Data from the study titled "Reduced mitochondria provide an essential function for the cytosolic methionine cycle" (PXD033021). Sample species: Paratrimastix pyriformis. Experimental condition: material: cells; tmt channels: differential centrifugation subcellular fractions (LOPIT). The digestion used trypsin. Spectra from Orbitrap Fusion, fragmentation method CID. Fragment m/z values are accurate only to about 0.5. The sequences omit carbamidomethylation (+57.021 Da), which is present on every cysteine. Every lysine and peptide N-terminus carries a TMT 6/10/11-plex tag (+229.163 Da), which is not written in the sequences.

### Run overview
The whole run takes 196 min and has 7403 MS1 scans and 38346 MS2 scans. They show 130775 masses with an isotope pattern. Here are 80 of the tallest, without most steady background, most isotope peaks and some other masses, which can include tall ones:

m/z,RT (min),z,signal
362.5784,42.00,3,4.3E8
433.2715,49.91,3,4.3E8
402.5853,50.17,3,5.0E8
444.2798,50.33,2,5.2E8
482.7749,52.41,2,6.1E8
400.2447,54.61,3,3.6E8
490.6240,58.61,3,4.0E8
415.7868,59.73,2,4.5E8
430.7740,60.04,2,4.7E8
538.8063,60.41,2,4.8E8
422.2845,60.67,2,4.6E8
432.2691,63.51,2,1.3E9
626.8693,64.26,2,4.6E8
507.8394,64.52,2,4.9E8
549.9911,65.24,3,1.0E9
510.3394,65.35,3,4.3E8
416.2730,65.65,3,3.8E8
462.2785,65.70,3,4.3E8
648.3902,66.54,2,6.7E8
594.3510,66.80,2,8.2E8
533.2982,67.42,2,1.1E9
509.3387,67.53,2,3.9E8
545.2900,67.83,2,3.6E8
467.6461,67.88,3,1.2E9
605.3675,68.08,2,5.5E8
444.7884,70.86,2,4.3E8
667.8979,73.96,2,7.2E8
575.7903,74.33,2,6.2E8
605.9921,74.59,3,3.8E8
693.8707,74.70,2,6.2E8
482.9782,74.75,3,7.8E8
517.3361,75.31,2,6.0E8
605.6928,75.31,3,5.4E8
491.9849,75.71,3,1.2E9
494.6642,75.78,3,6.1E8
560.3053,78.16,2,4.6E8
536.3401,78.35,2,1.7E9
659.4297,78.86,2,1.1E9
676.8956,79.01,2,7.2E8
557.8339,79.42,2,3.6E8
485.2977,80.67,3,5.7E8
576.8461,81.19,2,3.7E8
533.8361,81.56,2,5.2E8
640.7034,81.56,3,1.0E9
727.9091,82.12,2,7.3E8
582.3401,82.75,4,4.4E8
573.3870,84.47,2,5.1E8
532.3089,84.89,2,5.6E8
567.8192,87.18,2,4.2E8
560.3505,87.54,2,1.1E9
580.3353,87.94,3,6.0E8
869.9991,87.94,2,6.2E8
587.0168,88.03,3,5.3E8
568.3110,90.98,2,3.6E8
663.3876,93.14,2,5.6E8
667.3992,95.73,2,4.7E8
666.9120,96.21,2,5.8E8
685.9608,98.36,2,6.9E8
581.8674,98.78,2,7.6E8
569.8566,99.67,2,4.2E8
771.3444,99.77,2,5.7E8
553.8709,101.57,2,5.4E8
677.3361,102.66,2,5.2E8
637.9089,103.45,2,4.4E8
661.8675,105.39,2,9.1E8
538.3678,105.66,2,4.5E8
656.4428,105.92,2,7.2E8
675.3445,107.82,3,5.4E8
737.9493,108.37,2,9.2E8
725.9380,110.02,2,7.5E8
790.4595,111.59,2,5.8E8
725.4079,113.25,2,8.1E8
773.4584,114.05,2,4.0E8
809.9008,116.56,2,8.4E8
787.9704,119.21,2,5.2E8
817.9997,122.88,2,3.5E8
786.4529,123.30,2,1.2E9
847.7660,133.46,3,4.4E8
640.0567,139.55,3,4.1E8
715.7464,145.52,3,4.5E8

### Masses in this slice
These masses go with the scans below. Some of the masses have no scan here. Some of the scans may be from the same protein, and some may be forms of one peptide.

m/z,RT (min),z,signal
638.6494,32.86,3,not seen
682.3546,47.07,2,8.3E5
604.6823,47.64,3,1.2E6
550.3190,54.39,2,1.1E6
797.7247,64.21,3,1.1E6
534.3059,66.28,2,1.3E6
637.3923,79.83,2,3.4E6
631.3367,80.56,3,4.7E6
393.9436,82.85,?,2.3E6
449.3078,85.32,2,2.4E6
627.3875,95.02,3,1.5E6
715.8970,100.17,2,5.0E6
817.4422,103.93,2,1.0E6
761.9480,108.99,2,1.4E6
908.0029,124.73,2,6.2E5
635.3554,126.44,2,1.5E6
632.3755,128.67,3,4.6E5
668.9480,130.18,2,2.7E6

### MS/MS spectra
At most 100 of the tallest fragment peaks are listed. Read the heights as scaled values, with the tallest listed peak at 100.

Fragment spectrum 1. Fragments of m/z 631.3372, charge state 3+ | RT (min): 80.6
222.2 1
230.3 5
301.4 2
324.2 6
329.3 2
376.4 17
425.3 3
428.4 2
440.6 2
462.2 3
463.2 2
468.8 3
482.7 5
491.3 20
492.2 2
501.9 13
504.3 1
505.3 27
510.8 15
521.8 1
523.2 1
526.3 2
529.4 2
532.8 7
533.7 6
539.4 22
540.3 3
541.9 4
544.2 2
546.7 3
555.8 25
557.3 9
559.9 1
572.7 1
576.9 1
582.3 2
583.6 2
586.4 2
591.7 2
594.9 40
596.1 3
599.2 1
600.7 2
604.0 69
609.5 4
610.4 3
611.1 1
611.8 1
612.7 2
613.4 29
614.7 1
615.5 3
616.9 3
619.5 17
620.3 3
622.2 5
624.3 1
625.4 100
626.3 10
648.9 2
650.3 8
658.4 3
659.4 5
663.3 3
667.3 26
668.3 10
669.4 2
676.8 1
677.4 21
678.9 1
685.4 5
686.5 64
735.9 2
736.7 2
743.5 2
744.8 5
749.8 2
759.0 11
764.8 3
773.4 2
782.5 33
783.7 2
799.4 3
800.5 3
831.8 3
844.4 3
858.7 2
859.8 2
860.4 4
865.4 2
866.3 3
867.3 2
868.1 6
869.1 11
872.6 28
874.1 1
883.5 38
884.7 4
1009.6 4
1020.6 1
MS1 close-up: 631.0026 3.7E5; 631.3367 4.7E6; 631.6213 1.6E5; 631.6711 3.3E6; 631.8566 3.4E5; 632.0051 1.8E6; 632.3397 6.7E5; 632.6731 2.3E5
Ranking:
  VVEEWHTDQYK (prob. 0.99)
Peak identities: y1 +K = 376.4, y2 +Y = 539.4, y3 +Q = 667.3, y4 +D = 782.5, y5 +T = 883.5, y6^2+ +H = 510.8, y7^2+ +W = 604.0, b2 +VV = 428.4, b3 +E = 557.3, b4 +E = 686.5, b5 +W = 872.6, b6 +H = 1009.6, b6^2+ = 505.3, b7^2+ +T = 555.8, b8^2+ +D = 613.4, b9^2+ +Q = 677.4, b10^2+ +Y = 759.0, y3-17 = 650.3, y6-18^2+ = 501.9, y7-18^2+ = 594.9, prec-18^3+ = 625.4, y2 iso1 = 540.3, y5 iso1 = 884.7

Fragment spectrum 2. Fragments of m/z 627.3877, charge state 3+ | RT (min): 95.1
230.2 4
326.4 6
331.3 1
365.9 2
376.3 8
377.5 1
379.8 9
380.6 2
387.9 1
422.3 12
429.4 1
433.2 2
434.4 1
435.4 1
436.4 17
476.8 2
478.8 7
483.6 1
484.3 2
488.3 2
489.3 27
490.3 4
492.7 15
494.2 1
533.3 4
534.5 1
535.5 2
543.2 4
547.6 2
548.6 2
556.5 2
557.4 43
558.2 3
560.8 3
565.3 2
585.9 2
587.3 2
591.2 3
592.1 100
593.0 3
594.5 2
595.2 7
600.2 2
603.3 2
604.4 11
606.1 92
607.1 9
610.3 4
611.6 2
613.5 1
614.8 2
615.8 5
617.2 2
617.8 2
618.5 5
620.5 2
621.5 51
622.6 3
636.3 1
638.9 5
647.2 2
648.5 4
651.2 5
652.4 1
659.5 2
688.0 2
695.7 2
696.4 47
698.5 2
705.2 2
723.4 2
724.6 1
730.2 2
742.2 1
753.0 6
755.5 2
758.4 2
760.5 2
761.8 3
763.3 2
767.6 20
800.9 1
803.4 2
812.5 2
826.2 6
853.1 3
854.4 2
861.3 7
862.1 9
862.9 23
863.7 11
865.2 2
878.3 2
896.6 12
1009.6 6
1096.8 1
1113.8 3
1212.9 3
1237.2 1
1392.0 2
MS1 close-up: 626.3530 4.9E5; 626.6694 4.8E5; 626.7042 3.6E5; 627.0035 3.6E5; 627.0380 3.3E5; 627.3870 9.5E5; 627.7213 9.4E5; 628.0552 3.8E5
Ranking:
  KGNLLEYDLK (prob. 0.99)
Peak identities: y1 +K = 376.3, y2 +L = 489.3, y3 +D = 604.4, y4 +Y = 767.6, y5 +E = 896.6, y6 +L = 1009.6, b3 +KGN = 758.4, b3^2+ = 379.8, b4^2+ +L = 436.4, b5^2+ +L = 492.7, b6 +E = 1113.8, b6^2+ = 557.4, b8^2+ +YD = 696.4, b9^2+ +L = 753.0, prec-18^3+ = 621.5, y2 iso1 = 490.3

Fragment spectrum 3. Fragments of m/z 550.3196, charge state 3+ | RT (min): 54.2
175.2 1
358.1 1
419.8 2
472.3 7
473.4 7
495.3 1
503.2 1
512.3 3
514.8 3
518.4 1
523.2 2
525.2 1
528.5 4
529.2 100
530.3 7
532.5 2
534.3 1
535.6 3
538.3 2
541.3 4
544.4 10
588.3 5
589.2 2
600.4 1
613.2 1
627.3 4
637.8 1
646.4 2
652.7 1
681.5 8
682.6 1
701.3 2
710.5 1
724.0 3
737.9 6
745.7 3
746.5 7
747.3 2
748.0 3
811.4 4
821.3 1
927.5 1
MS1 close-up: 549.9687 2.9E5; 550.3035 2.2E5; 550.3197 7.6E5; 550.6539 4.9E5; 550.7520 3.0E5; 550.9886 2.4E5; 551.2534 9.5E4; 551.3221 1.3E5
Ranking:
  QNPIRPNGPTGLR (prob. 0.98)
Peak identities: y8 = 811.4, y12^2+ = 646.4, b2 +QN = 472.3, b5^2+ +PIR = 419.8, b11^2+ = 681.5, b12^2+ +L = 737.9, prec-18^3+ = 544.4

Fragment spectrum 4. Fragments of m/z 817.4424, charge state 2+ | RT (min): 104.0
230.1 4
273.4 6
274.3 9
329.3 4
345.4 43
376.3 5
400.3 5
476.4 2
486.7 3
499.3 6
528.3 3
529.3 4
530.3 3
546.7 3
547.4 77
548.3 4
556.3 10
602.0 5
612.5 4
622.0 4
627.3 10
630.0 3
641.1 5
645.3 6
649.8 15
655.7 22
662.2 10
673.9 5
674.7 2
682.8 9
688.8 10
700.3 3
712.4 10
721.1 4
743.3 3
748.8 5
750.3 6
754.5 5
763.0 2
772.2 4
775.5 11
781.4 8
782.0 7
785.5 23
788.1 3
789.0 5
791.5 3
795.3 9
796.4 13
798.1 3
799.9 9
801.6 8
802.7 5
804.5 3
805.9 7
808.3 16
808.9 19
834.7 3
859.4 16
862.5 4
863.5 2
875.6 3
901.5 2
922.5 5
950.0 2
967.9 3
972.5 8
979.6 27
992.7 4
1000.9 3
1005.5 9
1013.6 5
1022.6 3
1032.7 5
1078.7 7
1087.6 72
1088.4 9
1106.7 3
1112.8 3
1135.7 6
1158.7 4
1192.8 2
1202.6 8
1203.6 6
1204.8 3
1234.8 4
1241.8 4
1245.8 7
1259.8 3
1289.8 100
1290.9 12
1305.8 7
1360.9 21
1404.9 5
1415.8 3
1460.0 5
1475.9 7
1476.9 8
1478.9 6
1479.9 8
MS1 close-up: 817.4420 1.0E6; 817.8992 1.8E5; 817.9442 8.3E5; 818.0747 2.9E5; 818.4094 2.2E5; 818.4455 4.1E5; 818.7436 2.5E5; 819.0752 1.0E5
Ranking:
  DPNVGFIDATVTR (prob. 0.98)
Peak identities: y4 = 476.4, y5 +A = 547.4, y6 +D = 662.2, y7 +I = 775.5, y8 +F = 922.5, y9 +G = 979.6, y10 +V = 1078.7, y12 +PN = 1289.8, b1 +D = 345.4, b3 +PN = 556.3, b4 +V = 655.7, b5 +G = 712.4, b6 +F = 859.4, b7 +I = 972.5, b8 +D = 1087.6, b9 +A = 1158.7, b10 +T = 1259.8, y5-18 = 529.3, a3 = 528.3, a4 = 627.3, prec-18^2+ = 808.3, y5 iso1 = 548.3, y12 iso1 = 1290.9

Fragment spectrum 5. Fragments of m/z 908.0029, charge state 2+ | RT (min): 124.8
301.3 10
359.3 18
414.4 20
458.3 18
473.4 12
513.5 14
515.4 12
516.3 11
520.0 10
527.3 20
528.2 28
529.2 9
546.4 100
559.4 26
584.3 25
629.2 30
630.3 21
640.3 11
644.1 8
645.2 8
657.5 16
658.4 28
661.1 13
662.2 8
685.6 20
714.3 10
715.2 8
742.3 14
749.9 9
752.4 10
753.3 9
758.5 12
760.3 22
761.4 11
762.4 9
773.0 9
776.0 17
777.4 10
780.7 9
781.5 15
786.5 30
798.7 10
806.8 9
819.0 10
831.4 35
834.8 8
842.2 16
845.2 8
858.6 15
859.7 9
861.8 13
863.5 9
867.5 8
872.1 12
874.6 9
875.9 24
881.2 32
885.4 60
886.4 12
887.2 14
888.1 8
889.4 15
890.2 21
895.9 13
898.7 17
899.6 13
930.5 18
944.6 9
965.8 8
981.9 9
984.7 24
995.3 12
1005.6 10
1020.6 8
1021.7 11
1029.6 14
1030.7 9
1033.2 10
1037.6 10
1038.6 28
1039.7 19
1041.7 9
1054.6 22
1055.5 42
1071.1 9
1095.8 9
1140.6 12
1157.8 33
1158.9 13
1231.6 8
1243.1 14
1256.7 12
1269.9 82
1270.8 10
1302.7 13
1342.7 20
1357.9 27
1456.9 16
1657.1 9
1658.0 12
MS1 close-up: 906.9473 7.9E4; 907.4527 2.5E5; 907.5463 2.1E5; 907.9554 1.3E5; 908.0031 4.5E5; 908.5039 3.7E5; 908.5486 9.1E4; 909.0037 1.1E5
Ranking: unknown

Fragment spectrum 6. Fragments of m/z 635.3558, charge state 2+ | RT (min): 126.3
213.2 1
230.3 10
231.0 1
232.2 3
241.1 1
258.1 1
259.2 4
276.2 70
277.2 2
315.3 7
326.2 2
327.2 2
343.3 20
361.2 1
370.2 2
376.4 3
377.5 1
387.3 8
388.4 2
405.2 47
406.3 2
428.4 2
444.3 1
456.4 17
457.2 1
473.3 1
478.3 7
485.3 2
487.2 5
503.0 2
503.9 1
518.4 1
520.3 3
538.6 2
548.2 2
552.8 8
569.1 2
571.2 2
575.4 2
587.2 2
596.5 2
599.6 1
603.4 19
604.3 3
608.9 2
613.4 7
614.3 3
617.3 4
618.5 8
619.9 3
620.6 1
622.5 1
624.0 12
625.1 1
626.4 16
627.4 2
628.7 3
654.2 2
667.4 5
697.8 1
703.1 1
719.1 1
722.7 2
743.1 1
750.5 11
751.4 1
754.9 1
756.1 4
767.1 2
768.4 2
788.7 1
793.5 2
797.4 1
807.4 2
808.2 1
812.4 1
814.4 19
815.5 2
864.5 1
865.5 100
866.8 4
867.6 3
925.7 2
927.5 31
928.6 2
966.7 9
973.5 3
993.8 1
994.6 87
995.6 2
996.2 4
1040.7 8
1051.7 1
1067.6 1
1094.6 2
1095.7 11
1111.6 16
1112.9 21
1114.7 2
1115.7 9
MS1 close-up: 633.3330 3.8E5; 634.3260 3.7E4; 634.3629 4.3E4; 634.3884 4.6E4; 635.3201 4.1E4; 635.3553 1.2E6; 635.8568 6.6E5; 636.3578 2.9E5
Ranking:
  LLFFDETR (prob. 0.99)
Peak identities: y2 +TR = 276.2, y3 +E = 405.2, y4 +D = 520.3, y5 +F = 667.4, y6 +F = 814.4, y7 +L = 927.5, b1 +L = 343.3, b2 +L = 456.4, b3 +F = 603.4, b4 +F = 750.5, b5 +D = 865.5, b6 +E = 994.6, b7 +T = 1095.7, y2-17 = 259.2, y3-18 = 387.3, a1 = 315.3, a6 = 966.7, prec-18^2+ = 626.4, y3-18 iso1 = 388.4, y3 iso1 = 406.3, b3 iso1 = 604.3, b4 iso1 = 751.4, y6 iso1 = 815.5, y7 iso1 = 928.6, b6 iso1 = 995.6

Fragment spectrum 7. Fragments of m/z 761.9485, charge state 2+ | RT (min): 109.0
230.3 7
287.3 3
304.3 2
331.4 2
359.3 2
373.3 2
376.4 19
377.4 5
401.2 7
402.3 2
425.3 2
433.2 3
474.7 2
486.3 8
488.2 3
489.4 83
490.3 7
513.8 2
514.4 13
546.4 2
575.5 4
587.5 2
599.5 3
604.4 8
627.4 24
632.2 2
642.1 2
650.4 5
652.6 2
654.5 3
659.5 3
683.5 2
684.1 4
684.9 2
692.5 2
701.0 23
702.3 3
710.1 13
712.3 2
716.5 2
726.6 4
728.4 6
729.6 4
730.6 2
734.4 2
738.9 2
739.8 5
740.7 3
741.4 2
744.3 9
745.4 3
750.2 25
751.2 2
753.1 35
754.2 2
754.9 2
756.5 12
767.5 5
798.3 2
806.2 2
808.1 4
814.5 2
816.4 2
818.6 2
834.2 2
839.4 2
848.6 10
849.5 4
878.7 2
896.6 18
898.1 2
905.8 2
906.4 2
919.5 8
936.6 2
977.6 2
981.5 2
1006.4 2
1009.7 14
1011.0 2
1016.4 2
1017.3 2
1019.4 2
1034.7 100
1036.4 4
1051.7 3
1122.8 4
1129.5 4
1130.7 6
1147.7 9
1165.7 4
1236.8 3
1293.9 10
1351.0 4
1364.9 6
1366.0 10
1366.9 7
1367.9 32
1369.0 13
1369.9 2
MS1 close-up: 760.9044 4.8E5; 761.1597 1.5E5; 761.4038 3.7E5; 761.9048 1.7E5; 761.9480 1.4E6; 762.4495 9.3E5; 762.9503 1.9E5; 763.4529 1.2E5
Relative to scan 2, the neutral mass is about 357.26 Da lighter. The peaks in common include that scan's y1, y2, y3, y4, y5 and y6. Shifted by that mass: scan 2's b3 to 401.2 (b2 here), b6 to 756.5 (b5 here).
Ranking:
  GNLLEYDLK (prob. 0.99)
Peak identities: y1 +K = 376.4, y2 +L = 489.4, y3 +D = 604.4, y4 +Y = 767.5, y5 +E = 896.6, y6 +L = 1009.7, y7 +L = 1122.8, y8 +N = 1236.8, b1 +G = 287.3, b2 +N = 401.2, b3 +L = 514.4, b4 +L = 627.4, b5 +E = 756.5, b6 +Y = 919.5, b7 +D = 1034.7, b8 +L = 1147.7, y1-17 = 359.3, b8-17 = 1130.7, a2 = 373.3, a3 = 486.3, a4 = 599.5, prec-18^2+ = 753.1, y1 iso1 = 377.4, b2 iso1 = 402.3, y2 iso1 = 490.3

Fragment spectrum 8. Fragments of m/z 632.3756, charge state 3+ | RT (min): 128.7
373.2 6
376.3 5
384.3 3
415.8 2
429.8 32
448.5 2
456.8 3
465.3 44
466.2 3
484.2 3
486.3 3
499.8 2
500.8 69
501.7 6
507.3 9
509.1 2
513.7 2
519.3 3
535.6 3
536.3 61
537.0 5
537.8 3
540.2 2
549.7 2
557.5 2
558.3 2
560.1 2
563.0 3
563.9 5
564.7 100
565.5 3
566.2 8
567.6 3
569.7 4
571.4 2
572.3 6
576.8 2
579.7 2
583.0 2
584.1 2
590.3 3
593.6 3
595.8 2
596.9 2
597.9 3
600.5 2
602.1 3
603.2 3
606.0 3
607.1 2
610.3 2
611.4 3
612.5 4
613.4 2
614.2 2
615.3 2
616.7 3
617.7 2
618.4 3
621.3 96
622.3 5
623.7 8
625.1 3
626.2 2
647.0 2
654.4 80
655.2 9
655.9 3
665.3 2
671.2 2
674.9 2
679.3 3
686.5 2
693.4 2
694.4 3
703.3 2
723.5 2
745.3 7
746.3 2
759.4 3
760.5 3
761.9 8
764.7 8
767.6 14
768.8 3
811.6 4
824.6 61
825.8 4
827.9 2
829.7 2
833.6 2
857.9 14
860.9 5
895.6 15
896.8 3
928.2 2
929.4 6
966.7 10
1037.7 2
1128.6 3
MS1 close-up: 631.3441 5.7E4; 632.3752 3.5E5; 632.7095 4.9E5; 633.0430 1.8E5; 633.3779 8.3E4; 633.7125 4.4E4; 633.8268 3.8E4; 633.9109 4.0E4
Ranking:
  AMQANLAAAGLPAIVVR (prob. 0.99)
Peak identities: y3 +VVR = 373.2, y4 +I = 486.3, y6 +PA = 654.4, y7 +L = 767.6, y8 +G = 824.6, y9 +A = 895.6, y10 +A = 966.7, y11 +A = 1037.7, b5 = 745.3, b6^2+ +L = 429.8, b7^2+ +A = 465.3, b8^2+ +A = 500.8, b9^2+ +A = 536.3, b10 +G = 1128.6, b10^2+ = 564.7, b11^2+ +L = 621.3, y6 iso1 = 655.2, b5 iso1 = 746.3, y7 iso1 = 768.8, y9 iso1 = 896.8

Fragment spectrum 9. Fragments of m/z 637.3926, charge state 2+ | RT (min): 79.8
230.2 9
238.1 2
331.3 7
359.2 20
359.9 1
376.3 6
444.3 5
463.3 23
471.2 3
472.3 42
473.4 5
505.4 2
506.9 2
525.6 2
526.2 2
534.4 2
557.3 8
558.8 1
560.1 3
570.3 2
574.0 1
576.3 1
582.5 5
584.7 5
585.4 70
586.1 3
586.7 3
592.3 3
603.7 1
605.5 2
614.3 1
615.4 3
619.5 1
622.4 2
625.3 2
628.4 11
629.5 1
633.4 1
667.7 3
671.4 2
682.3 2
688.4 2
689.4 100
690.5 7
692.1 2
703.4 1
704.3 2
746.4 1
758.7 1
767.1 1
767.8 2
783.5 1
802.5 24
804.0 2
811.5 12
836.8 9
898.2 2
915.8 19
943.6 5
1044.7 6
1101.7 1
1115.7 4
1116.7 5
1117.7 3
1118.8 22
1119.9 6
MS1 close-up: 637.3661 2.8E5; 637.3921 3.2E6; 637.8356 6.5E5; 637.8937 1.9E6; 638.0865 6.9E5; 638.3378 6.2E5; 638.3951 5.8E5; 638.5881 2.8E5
Ranking:
  EIIPESK (prob. 0.99)
Peak identities: y1 +K = 376.3, y2 +S = 463.3, y3 +E = 592.3, y4 +P = 689.4, y5 +I = 802.5, b1 +E = 359.2, b2 +I = 472.3, b3 +I = 585.4, b5 +PE = 811.5, a1 = 331.3, a2 = 444.3, a3 = 557.3, prec-18^2+ = 628.4, b2 iso1 = 473.4, y4 iso1 = 690.5

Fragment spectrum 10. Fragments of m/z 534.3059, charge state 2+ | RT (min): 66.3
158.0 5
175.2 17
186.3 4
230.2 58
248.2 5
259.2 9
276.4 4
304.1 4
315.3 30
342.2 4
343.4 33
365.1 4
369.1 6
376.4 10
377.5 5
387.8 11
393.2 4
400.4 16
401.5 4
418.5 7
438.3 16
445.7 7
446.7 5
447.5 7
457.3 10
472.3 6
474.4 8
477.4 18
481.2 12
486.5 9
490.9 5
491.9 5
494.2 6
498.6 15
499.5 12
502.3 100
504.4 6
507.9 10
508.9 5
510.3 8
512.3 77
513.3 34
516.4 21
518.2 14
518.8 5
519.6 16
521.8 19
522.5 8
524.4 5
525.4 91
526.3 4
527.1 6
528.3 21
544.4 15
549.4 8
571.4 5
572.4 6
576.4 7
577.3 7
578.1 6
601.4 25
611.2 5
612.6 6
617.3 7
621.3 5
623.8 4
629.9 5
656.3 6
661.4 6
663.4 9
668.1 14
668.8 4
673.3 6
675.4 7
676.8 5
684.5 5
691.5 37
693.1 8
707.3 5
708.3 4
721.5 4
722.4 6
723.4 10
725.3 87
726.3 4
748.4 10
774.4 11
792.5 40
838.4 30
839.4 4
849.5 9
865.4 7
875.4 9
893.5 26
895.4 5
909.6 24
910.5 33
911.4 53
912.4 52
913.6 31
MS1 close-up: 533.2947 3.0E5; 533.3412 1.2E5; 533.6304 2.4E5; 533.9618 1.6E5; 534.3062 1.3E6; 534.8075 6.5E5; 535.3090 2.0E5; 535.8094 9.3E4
Ranking:
  IGGSFTTR (prob. 0.99)
Peak identities: y1 +R = 175.2, y2 +T = 276.4, y4 +FT = 524.4, y7 +GGS = 725.3, b1 +I = 343.4, b2 +G = 400.4, b3 +G = 457.3, b4 +S = 544.4, b5 +F = 691.5, b6 +T = 792.5, b7 +T = 893.5, y2-17 = 259.2, b6-18 = 774.4, a1 = 315.3, prec-18^2+ = 525.4, b2 iso1 = 401.5, y7 iso1 = 726.3

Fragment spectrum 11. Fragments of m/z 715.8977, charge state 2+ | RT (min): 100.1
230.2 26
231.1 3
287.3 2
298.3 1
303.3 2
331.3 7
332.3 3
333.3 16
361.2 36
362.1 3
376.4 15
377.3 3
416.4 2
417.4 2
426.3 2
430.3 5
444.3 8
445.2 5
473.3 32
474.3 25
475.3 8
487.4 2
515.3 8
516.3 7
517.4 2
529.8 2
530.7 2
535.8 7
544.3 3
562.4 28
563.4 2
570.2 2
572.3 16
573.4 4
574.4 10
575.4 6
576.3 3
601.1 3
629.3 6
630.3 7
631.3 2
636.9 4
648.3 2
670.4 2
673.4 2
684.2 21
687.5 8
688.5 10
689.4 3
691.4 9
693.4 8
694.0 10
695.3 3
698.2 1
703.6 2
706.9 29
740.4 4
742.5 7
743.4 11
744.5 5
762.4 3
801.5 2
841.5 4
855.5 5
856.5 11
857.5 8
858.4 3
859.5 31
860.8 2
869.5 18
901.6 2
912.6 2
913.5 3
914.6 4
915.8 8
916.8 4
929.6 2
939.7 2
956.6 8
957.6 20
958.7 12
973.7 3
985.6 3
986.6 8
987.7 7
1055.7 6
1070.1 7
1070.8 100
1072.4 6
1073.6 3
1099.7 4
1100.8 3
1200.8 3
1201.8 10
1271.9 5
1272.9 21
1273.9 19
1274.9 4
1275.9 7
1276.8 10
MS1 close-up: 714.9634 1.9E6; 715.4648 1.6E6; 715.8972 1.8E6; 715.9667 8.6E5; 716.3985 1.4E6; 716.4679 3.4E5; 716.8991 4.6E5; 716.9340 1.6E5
Ranking:
  MPNPAEWK (prob. 0.99)
Peak identities: y1 +K = 376.4, y2 +W = 562.4, y3 +E = 691.4, y4 +A = 762.4, y5 +P = 859.5, y6 +N = 973.7, y7 +P = 1070.8, y7^2+ = 535.8, b1 +M = 361.2, b3 +PN = 572.3, b5 +PA = 740.4, b6 +E = 869.5, y6-17 = 956.6, a1 = 333.3, prec-18^2+ = 706.9, b1 iso1 = 362.1, y1 iso1 = 377.3, y2 iso1 = 563.4, b3 iso1 = 573.4

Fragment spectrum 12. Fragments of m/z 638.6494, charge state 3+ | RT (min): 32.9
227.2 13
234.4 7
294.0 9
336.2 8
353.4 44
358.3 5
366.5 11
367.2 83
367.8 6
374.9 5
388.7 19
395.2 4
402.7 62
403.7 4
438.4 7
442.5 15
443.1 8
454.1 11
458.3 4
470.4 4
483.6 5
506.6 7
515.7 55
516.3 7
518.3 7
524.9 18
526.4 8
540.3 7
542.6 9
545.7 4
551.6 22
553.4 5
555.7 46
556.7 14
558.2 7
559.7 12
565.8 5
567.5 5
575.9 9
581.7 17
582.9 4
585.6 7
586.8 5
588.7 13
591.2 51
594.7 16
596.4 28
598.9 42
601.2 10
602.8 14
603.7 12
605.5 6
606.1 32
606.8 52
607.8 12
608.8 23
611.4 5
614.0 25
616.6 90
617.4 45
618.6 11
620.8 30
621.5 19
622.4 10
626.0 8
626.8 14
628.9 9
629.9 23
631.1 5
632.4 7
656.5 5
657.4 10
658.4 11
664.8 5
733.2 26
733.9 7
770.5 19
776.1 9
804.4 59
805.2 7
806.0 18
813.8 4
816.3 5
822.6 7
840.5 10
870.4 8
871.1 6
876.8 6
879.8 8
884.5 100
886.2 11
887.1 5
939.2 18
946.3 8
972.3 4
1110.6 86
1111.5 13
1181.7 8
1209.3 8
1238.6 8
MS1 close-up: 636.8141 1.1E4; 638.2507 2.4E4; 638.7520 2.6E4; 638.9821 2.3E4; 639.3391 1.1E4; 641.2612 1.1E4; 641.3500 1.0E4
Ranking:
  HSAAHAPEPEGPEAER (prob. 0.99)
Peak identities: y5 = 601.2, y6 +G = 658.4, y8 +PE = 884.5, y8^2+ = 443.1, y10 +PE = 1110.6, y10^2+ = 555.7, y11 +A = 1181.7, y11^2+ = 591.2, b2 +HS = 454.1, b4 +AA = 596.4, b5 +H = 733.2, b6 +A = 804.4, b6^2+ = 402.7, b8^2+ +PE = 515.7, b10^2+ +PE = 628.9, b11^2+ +G = 657.4, b13^2+ +PE = 770.5, b14^2+ +A = 806.0, b15^2+ +E = 870.4, b10-18 = 1238.6, b1 or b5^2+ = 367.2, b6 iso1 = 805.2, y10 iso1 = 1111.5

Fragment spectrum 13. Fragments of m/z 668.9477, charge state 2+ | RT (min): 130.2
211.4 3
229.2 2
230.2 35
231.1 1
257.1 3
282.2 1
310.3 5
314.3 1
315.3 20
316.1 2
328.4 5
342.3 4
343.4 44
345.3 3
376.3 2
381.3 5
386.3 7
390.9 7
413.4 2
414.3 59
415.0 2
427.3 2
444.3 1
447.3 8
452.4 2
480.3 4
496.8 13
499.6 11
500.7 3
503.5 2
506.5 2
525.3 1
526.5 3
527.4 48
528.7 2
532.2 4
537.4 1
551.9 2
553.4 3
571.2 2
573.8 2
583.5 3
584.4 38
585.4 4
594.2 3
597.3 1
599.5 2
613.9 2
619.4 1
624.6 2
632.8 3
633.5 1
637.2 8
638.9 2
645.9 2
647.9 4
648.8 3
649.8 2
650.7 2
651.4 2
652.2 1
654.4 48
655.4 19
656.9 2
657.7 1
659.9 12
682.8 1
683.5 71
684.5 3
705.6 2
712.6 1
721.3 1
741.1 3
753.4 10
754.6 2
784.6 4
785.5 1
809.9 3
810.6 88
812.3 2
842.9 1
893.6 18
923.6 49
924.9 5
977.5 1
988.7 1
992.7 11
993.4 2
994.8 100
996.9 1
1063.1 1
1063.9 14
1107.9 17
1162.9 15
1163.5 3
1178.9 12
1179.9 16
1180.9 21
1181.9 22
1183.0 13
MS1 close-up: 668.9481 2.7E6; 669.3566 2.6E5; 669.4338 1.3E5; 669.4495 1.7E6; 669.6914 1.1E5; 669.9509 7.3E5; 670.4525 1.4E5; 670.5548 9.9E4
Ranking:
  LAIGVPLVAVR (prob. 0.99)
Peak identities: y3 +AVR = 345.3, y6 +PLV = 654.4, y7 +V = 753.4, y8 +G = 810.6, y9 +I = 923.6, y10 +A = 994.8, b1 +L = 343.4, b2 +A = 414.3, b3 +I = 527.4, b4 +G = 584.4, b5 +V = 683.5, b7 +PL = 893.6, b8 +V = 992.7, b9 +A = 1063.9, b10 +V = 1162.9, y2-17 = 257.1, a1 = 315.3, a2 = 386.3, a3 = 499.6, prec-18^2+ = 659.9, b4 iso1 = 585.4, y6 iso1 = 655.4, b5 iso1 = 684.5

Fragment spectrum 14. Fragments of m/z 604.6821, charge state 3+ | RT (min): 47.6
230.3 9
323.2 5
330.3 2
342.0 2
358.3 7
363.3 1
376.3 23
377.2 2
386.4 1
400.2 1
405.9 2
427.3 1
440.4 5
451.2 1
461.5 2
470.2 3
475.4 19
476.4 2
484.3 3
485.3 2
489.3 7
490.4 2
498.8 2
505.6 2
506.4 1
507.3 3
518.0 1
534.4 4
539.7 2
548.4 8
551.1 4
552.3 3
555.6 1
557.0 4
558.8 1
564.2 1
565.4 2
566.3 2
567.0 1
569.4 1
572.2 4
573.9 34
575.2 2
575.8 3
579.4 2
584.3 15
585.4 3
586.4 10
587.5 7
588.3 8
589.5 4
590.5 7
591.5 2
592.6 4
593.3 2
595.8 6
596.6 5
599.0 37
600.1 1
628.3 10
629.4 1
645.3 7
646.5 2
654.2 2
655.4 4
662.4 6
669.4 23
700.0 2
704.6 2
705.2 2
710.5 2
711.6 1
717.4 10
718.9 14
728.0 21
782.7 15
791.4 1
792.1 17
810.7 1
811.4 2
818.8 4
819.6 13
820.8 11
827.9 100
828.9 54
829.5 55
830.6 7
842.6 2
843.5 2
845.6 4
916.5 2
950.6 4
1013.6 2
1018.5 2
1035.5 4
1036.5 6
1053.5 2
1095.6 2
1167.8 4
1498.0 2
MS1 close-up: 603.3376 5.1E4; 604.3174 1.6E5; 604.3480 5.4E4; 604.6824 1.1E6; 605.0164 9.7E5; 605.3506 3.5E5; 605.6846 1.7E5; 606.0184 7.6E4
Ranking:
  QMRPGPAQNQVK (prob. 0.99)
Peak identities: y1 +K = 376.3, y2 +V = 475.4, y4 +NQ = 717.4, y5 +Q = 845.6, y7 +PA = 1013.6, y7^2+ = 507.3, y9 +PG = 1167.8, y9^2+ = 584.3, y10^2+ +R = 662.4, y11^2+ +M = 728.0, b2 +QM = 489.3, b3 +R = 645.3, b3^2+ = 323.2, b7^2+ = 484.3, b8 +Q = 1095.6, b8^2+ = 548.4, b10^2+ +NQ = 669.4, b11^2+ +V = 718.9, y3-17 = 586.4, b3-17 = 628.3, b7-17 = 950.6, prec-18^3+ = 599.0, y1 iso1 = 377.2, y2 iso1 = 476.4, b2 iso1 = 490.4, b3-17 iso1 = 629.4, b3 iso1 = 646.5

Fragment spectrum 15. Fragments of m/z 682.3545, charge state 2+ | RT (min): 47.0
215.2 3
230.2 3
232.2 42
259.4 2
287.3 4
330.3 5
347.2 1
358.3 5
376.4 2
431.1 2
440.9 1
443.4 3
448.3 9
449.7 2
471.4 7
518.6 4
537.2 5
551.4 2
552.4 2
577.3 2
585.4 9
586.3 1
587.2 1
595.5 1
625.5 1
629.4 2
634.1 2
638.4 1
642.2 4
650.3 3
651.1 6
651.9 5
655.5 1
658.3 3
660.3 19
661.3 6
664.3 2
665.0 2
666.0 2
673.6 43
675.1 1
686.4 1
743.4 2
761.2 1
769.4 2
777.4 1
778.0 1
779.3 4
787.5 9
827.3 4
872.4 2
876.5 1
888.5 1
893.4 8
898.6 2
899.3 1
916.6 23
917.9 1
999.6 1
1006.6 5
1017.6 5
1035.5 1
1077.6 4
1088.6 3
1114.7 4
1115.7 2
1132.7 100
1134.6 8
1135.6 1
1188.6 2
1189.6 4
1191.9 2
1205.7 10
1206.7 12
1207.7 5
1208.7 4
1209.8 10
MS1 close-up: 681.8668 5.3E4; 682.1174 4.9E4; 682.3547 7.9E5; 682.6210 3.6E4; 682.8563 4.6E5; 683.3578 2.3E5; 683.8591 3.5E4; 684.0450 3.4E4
Ranking:
  GALNTTETDGR (prob. 0.99)
Peak identities: y2 +GR = 232.2, y4 +TD = 448.3, y8 = 893.4, y9 +L = 1006.6, y10 +A = 1077.6, b1 +G = 287.3, b2 +A = 358.3, b3 +L = 471.4, b4 +N = 585.4, b6 +TT = 787.5, b7 +E = 916.6, b8 +T = 1017.6, b9 +D = 1132.7, b10 +G = 1189.6, y2-17 = 215.2, y6-18 = 660.3, b6-18 = 769.4, b9-18 = 1114.7, a2 = 330.3, a3 = 443.4, prec-18^2+ = 673.6, b4 iso1 = 586.3, b9-18 iso1 = 1115.7

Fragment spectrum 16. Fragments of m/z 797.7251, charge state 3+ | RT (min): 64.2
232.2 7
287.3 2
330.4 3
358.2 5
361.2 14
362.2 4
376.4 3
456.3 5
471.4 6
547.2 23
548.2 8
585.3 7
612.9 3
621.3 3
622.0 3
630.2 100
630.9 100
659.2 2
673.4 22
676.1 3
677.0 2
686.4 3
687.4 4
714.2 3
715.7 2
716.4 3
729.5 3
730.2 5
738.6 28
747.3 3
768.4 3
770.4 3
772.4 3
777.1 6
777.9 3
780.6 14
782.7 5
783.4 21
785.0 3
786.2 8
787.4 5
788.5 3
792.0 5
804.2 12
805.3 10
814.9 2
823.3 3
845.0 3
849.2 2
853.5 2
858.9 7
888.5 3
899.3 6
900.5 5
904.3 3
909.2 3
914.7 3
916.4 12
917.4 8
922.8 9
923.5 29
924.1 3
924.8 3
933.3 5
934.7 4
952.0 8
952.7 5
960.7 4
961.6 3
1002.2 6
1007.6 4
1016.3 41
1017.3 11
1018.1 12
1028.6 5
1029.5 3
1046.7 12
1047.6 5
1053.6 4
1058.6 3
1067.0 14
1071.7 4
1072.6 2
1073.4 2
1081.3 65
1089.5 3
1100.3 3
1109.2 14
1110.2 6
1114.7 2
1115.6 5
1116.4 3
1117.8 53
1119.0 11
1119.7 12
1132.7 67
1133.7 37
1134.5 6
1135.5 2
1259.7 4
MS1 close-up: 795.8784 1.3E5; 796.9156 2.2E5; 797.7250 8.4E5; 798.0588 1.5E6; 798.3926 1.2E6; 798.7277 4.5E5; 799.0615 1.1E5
Against scan 15, this peptide measures about 1027.46 Da heavier. Recurring here: that scan's b2, b3, b4, b6, b7, b9 and y2.
Ranking:
  GALNTTETDGRLEGAEGEEGR (prob. 0.99)
Peak identities: y2 +GR = 232.2, y3 +E = 361.2, y5 +GE = 547.2, y7 +AE = 747.3, y8 +G = 804.2, y9 +E = 933.3, y10 +L = 1046.7, y12^2+ +GR = 630.2, y14^2+ +TD = 738.6, y16^2+ +TE = 853.5, b2 +GA = 358.2, b3 +L = 471.4, b4 +N = 585.3, b5 +T = 686.4, b6 +T = 787.4, b7 +E = 916.4, b9 +TD = 1132.7, b11^2+ +GR = 673.4, b16^2+ = 922.8, b18^2+ +GE = 1016.3, b20^2+ +EG = 1109.2, b17^2+ or y18-18^2+ = 952.0, y3 iso1 = 362.2, y5 iso1 = 548.2, b6 iso1 = 788.5, b7 iso1 = 917.4, y10 iso1 = 1047.6, b9 iso1 = 1133.7

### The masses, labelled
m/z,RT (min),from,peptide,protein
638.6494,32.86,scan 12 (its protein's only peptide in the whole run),HSAAHAPEPEGPEAER,Dynein regulatory complex subunit 2 (A0ABQ8UK17) (rests on one peptide)
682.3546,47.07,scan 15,GALNTTETDGR,THH1/TOM1/TOM3 domain-containing protein (A0ABQ8UFW1)
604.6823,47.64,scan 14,QMRPGPAQNQVK,Vacuolar protein sorting-associated protein 60.1 (A0ABQ8U0C0)
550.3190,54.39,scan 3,QNPIRPNGPTGLR,Carbohydrate-binding family 6 protein (A0ABQ8UME9)
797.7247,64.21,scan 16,GALNTTETDGRLEGAEGEEGR,THH1/TOM1/TOM3 domain-containing protein (A0ABQ8UFW1)
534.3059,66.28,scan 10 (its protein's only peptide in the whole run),IGGSFTTR,B30.2/SPRY domain-containing protein (A0ABQ8USM8) (rests on one peptide)
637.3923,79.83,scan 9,EIIPESK,VID27 cytoplasmic protein (A0ABQ8UDZ0)
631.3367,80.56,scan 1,VVEEWHTDQYK,VID27 cytoplasmic protein (A0ABQ8UDZ0)
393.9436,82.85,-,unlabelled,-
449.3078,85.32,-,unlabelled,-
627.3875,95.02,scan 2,KGNLLEYDLK,VID27 cytoplasmic protein (A0ABQ8UDZ0)
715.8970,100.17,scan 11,MPNPAEWK,Carbohydrate-binding family 6 protein (A0ABQ8UME9)
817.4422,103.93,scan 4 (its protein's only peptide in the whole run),DPNVGFIDATVTR,Threonine aldolase (A0ABQ8USL0) (rests on one peptide)
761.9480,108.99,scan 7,GNLLEYDLK,VID27 cytoplasmic protein (A0ABQ8UDZ0)
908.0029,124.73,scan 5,unlabelled,-
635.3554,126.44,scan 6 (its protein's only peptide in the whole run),LLFFDETR,Uncharacterized protein (A0ABQ8UT62) (rests on one peptide)
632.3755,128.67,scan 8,AMQANLAAAGLPAIVVR,Uncharacterized protein (A0ABQ8UVR6)
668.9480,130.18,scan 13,LAIGVPLVAVR,Uncharacterized protein (A0ABQ8UVR6)

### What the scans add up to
- Scans 1, 2, 7 and 9: 4 peptides of VID27 cytoplasmic protein (PAPYR_9434, A0ABQ8UDZ0). These scans cover residues 745-755, 760-766 and 1023-1032 of its 1078 residues.
- Scans 3 and 11: 2 peptides of Carbohydrate-binding family 6 protein (PAPYR_5416, A0ABQ8UME9). These scans cover residues 48-60 and 832-839 of its 839 residues.
- Scans 8 and 13: 2 peptides of Uncharacterized protein (PAPYR_671, A0ABQ8UVR6). These scans cover residues 96-106 and 310-326 of its 353 residues.
- Scans 15 and 16: 2 peptides of THH1/TOM1/TOM3 domain-containing protein (PAPYR_6114, A0ABQ8UFW1). These scans cover residues 309-329 of its 336 residues.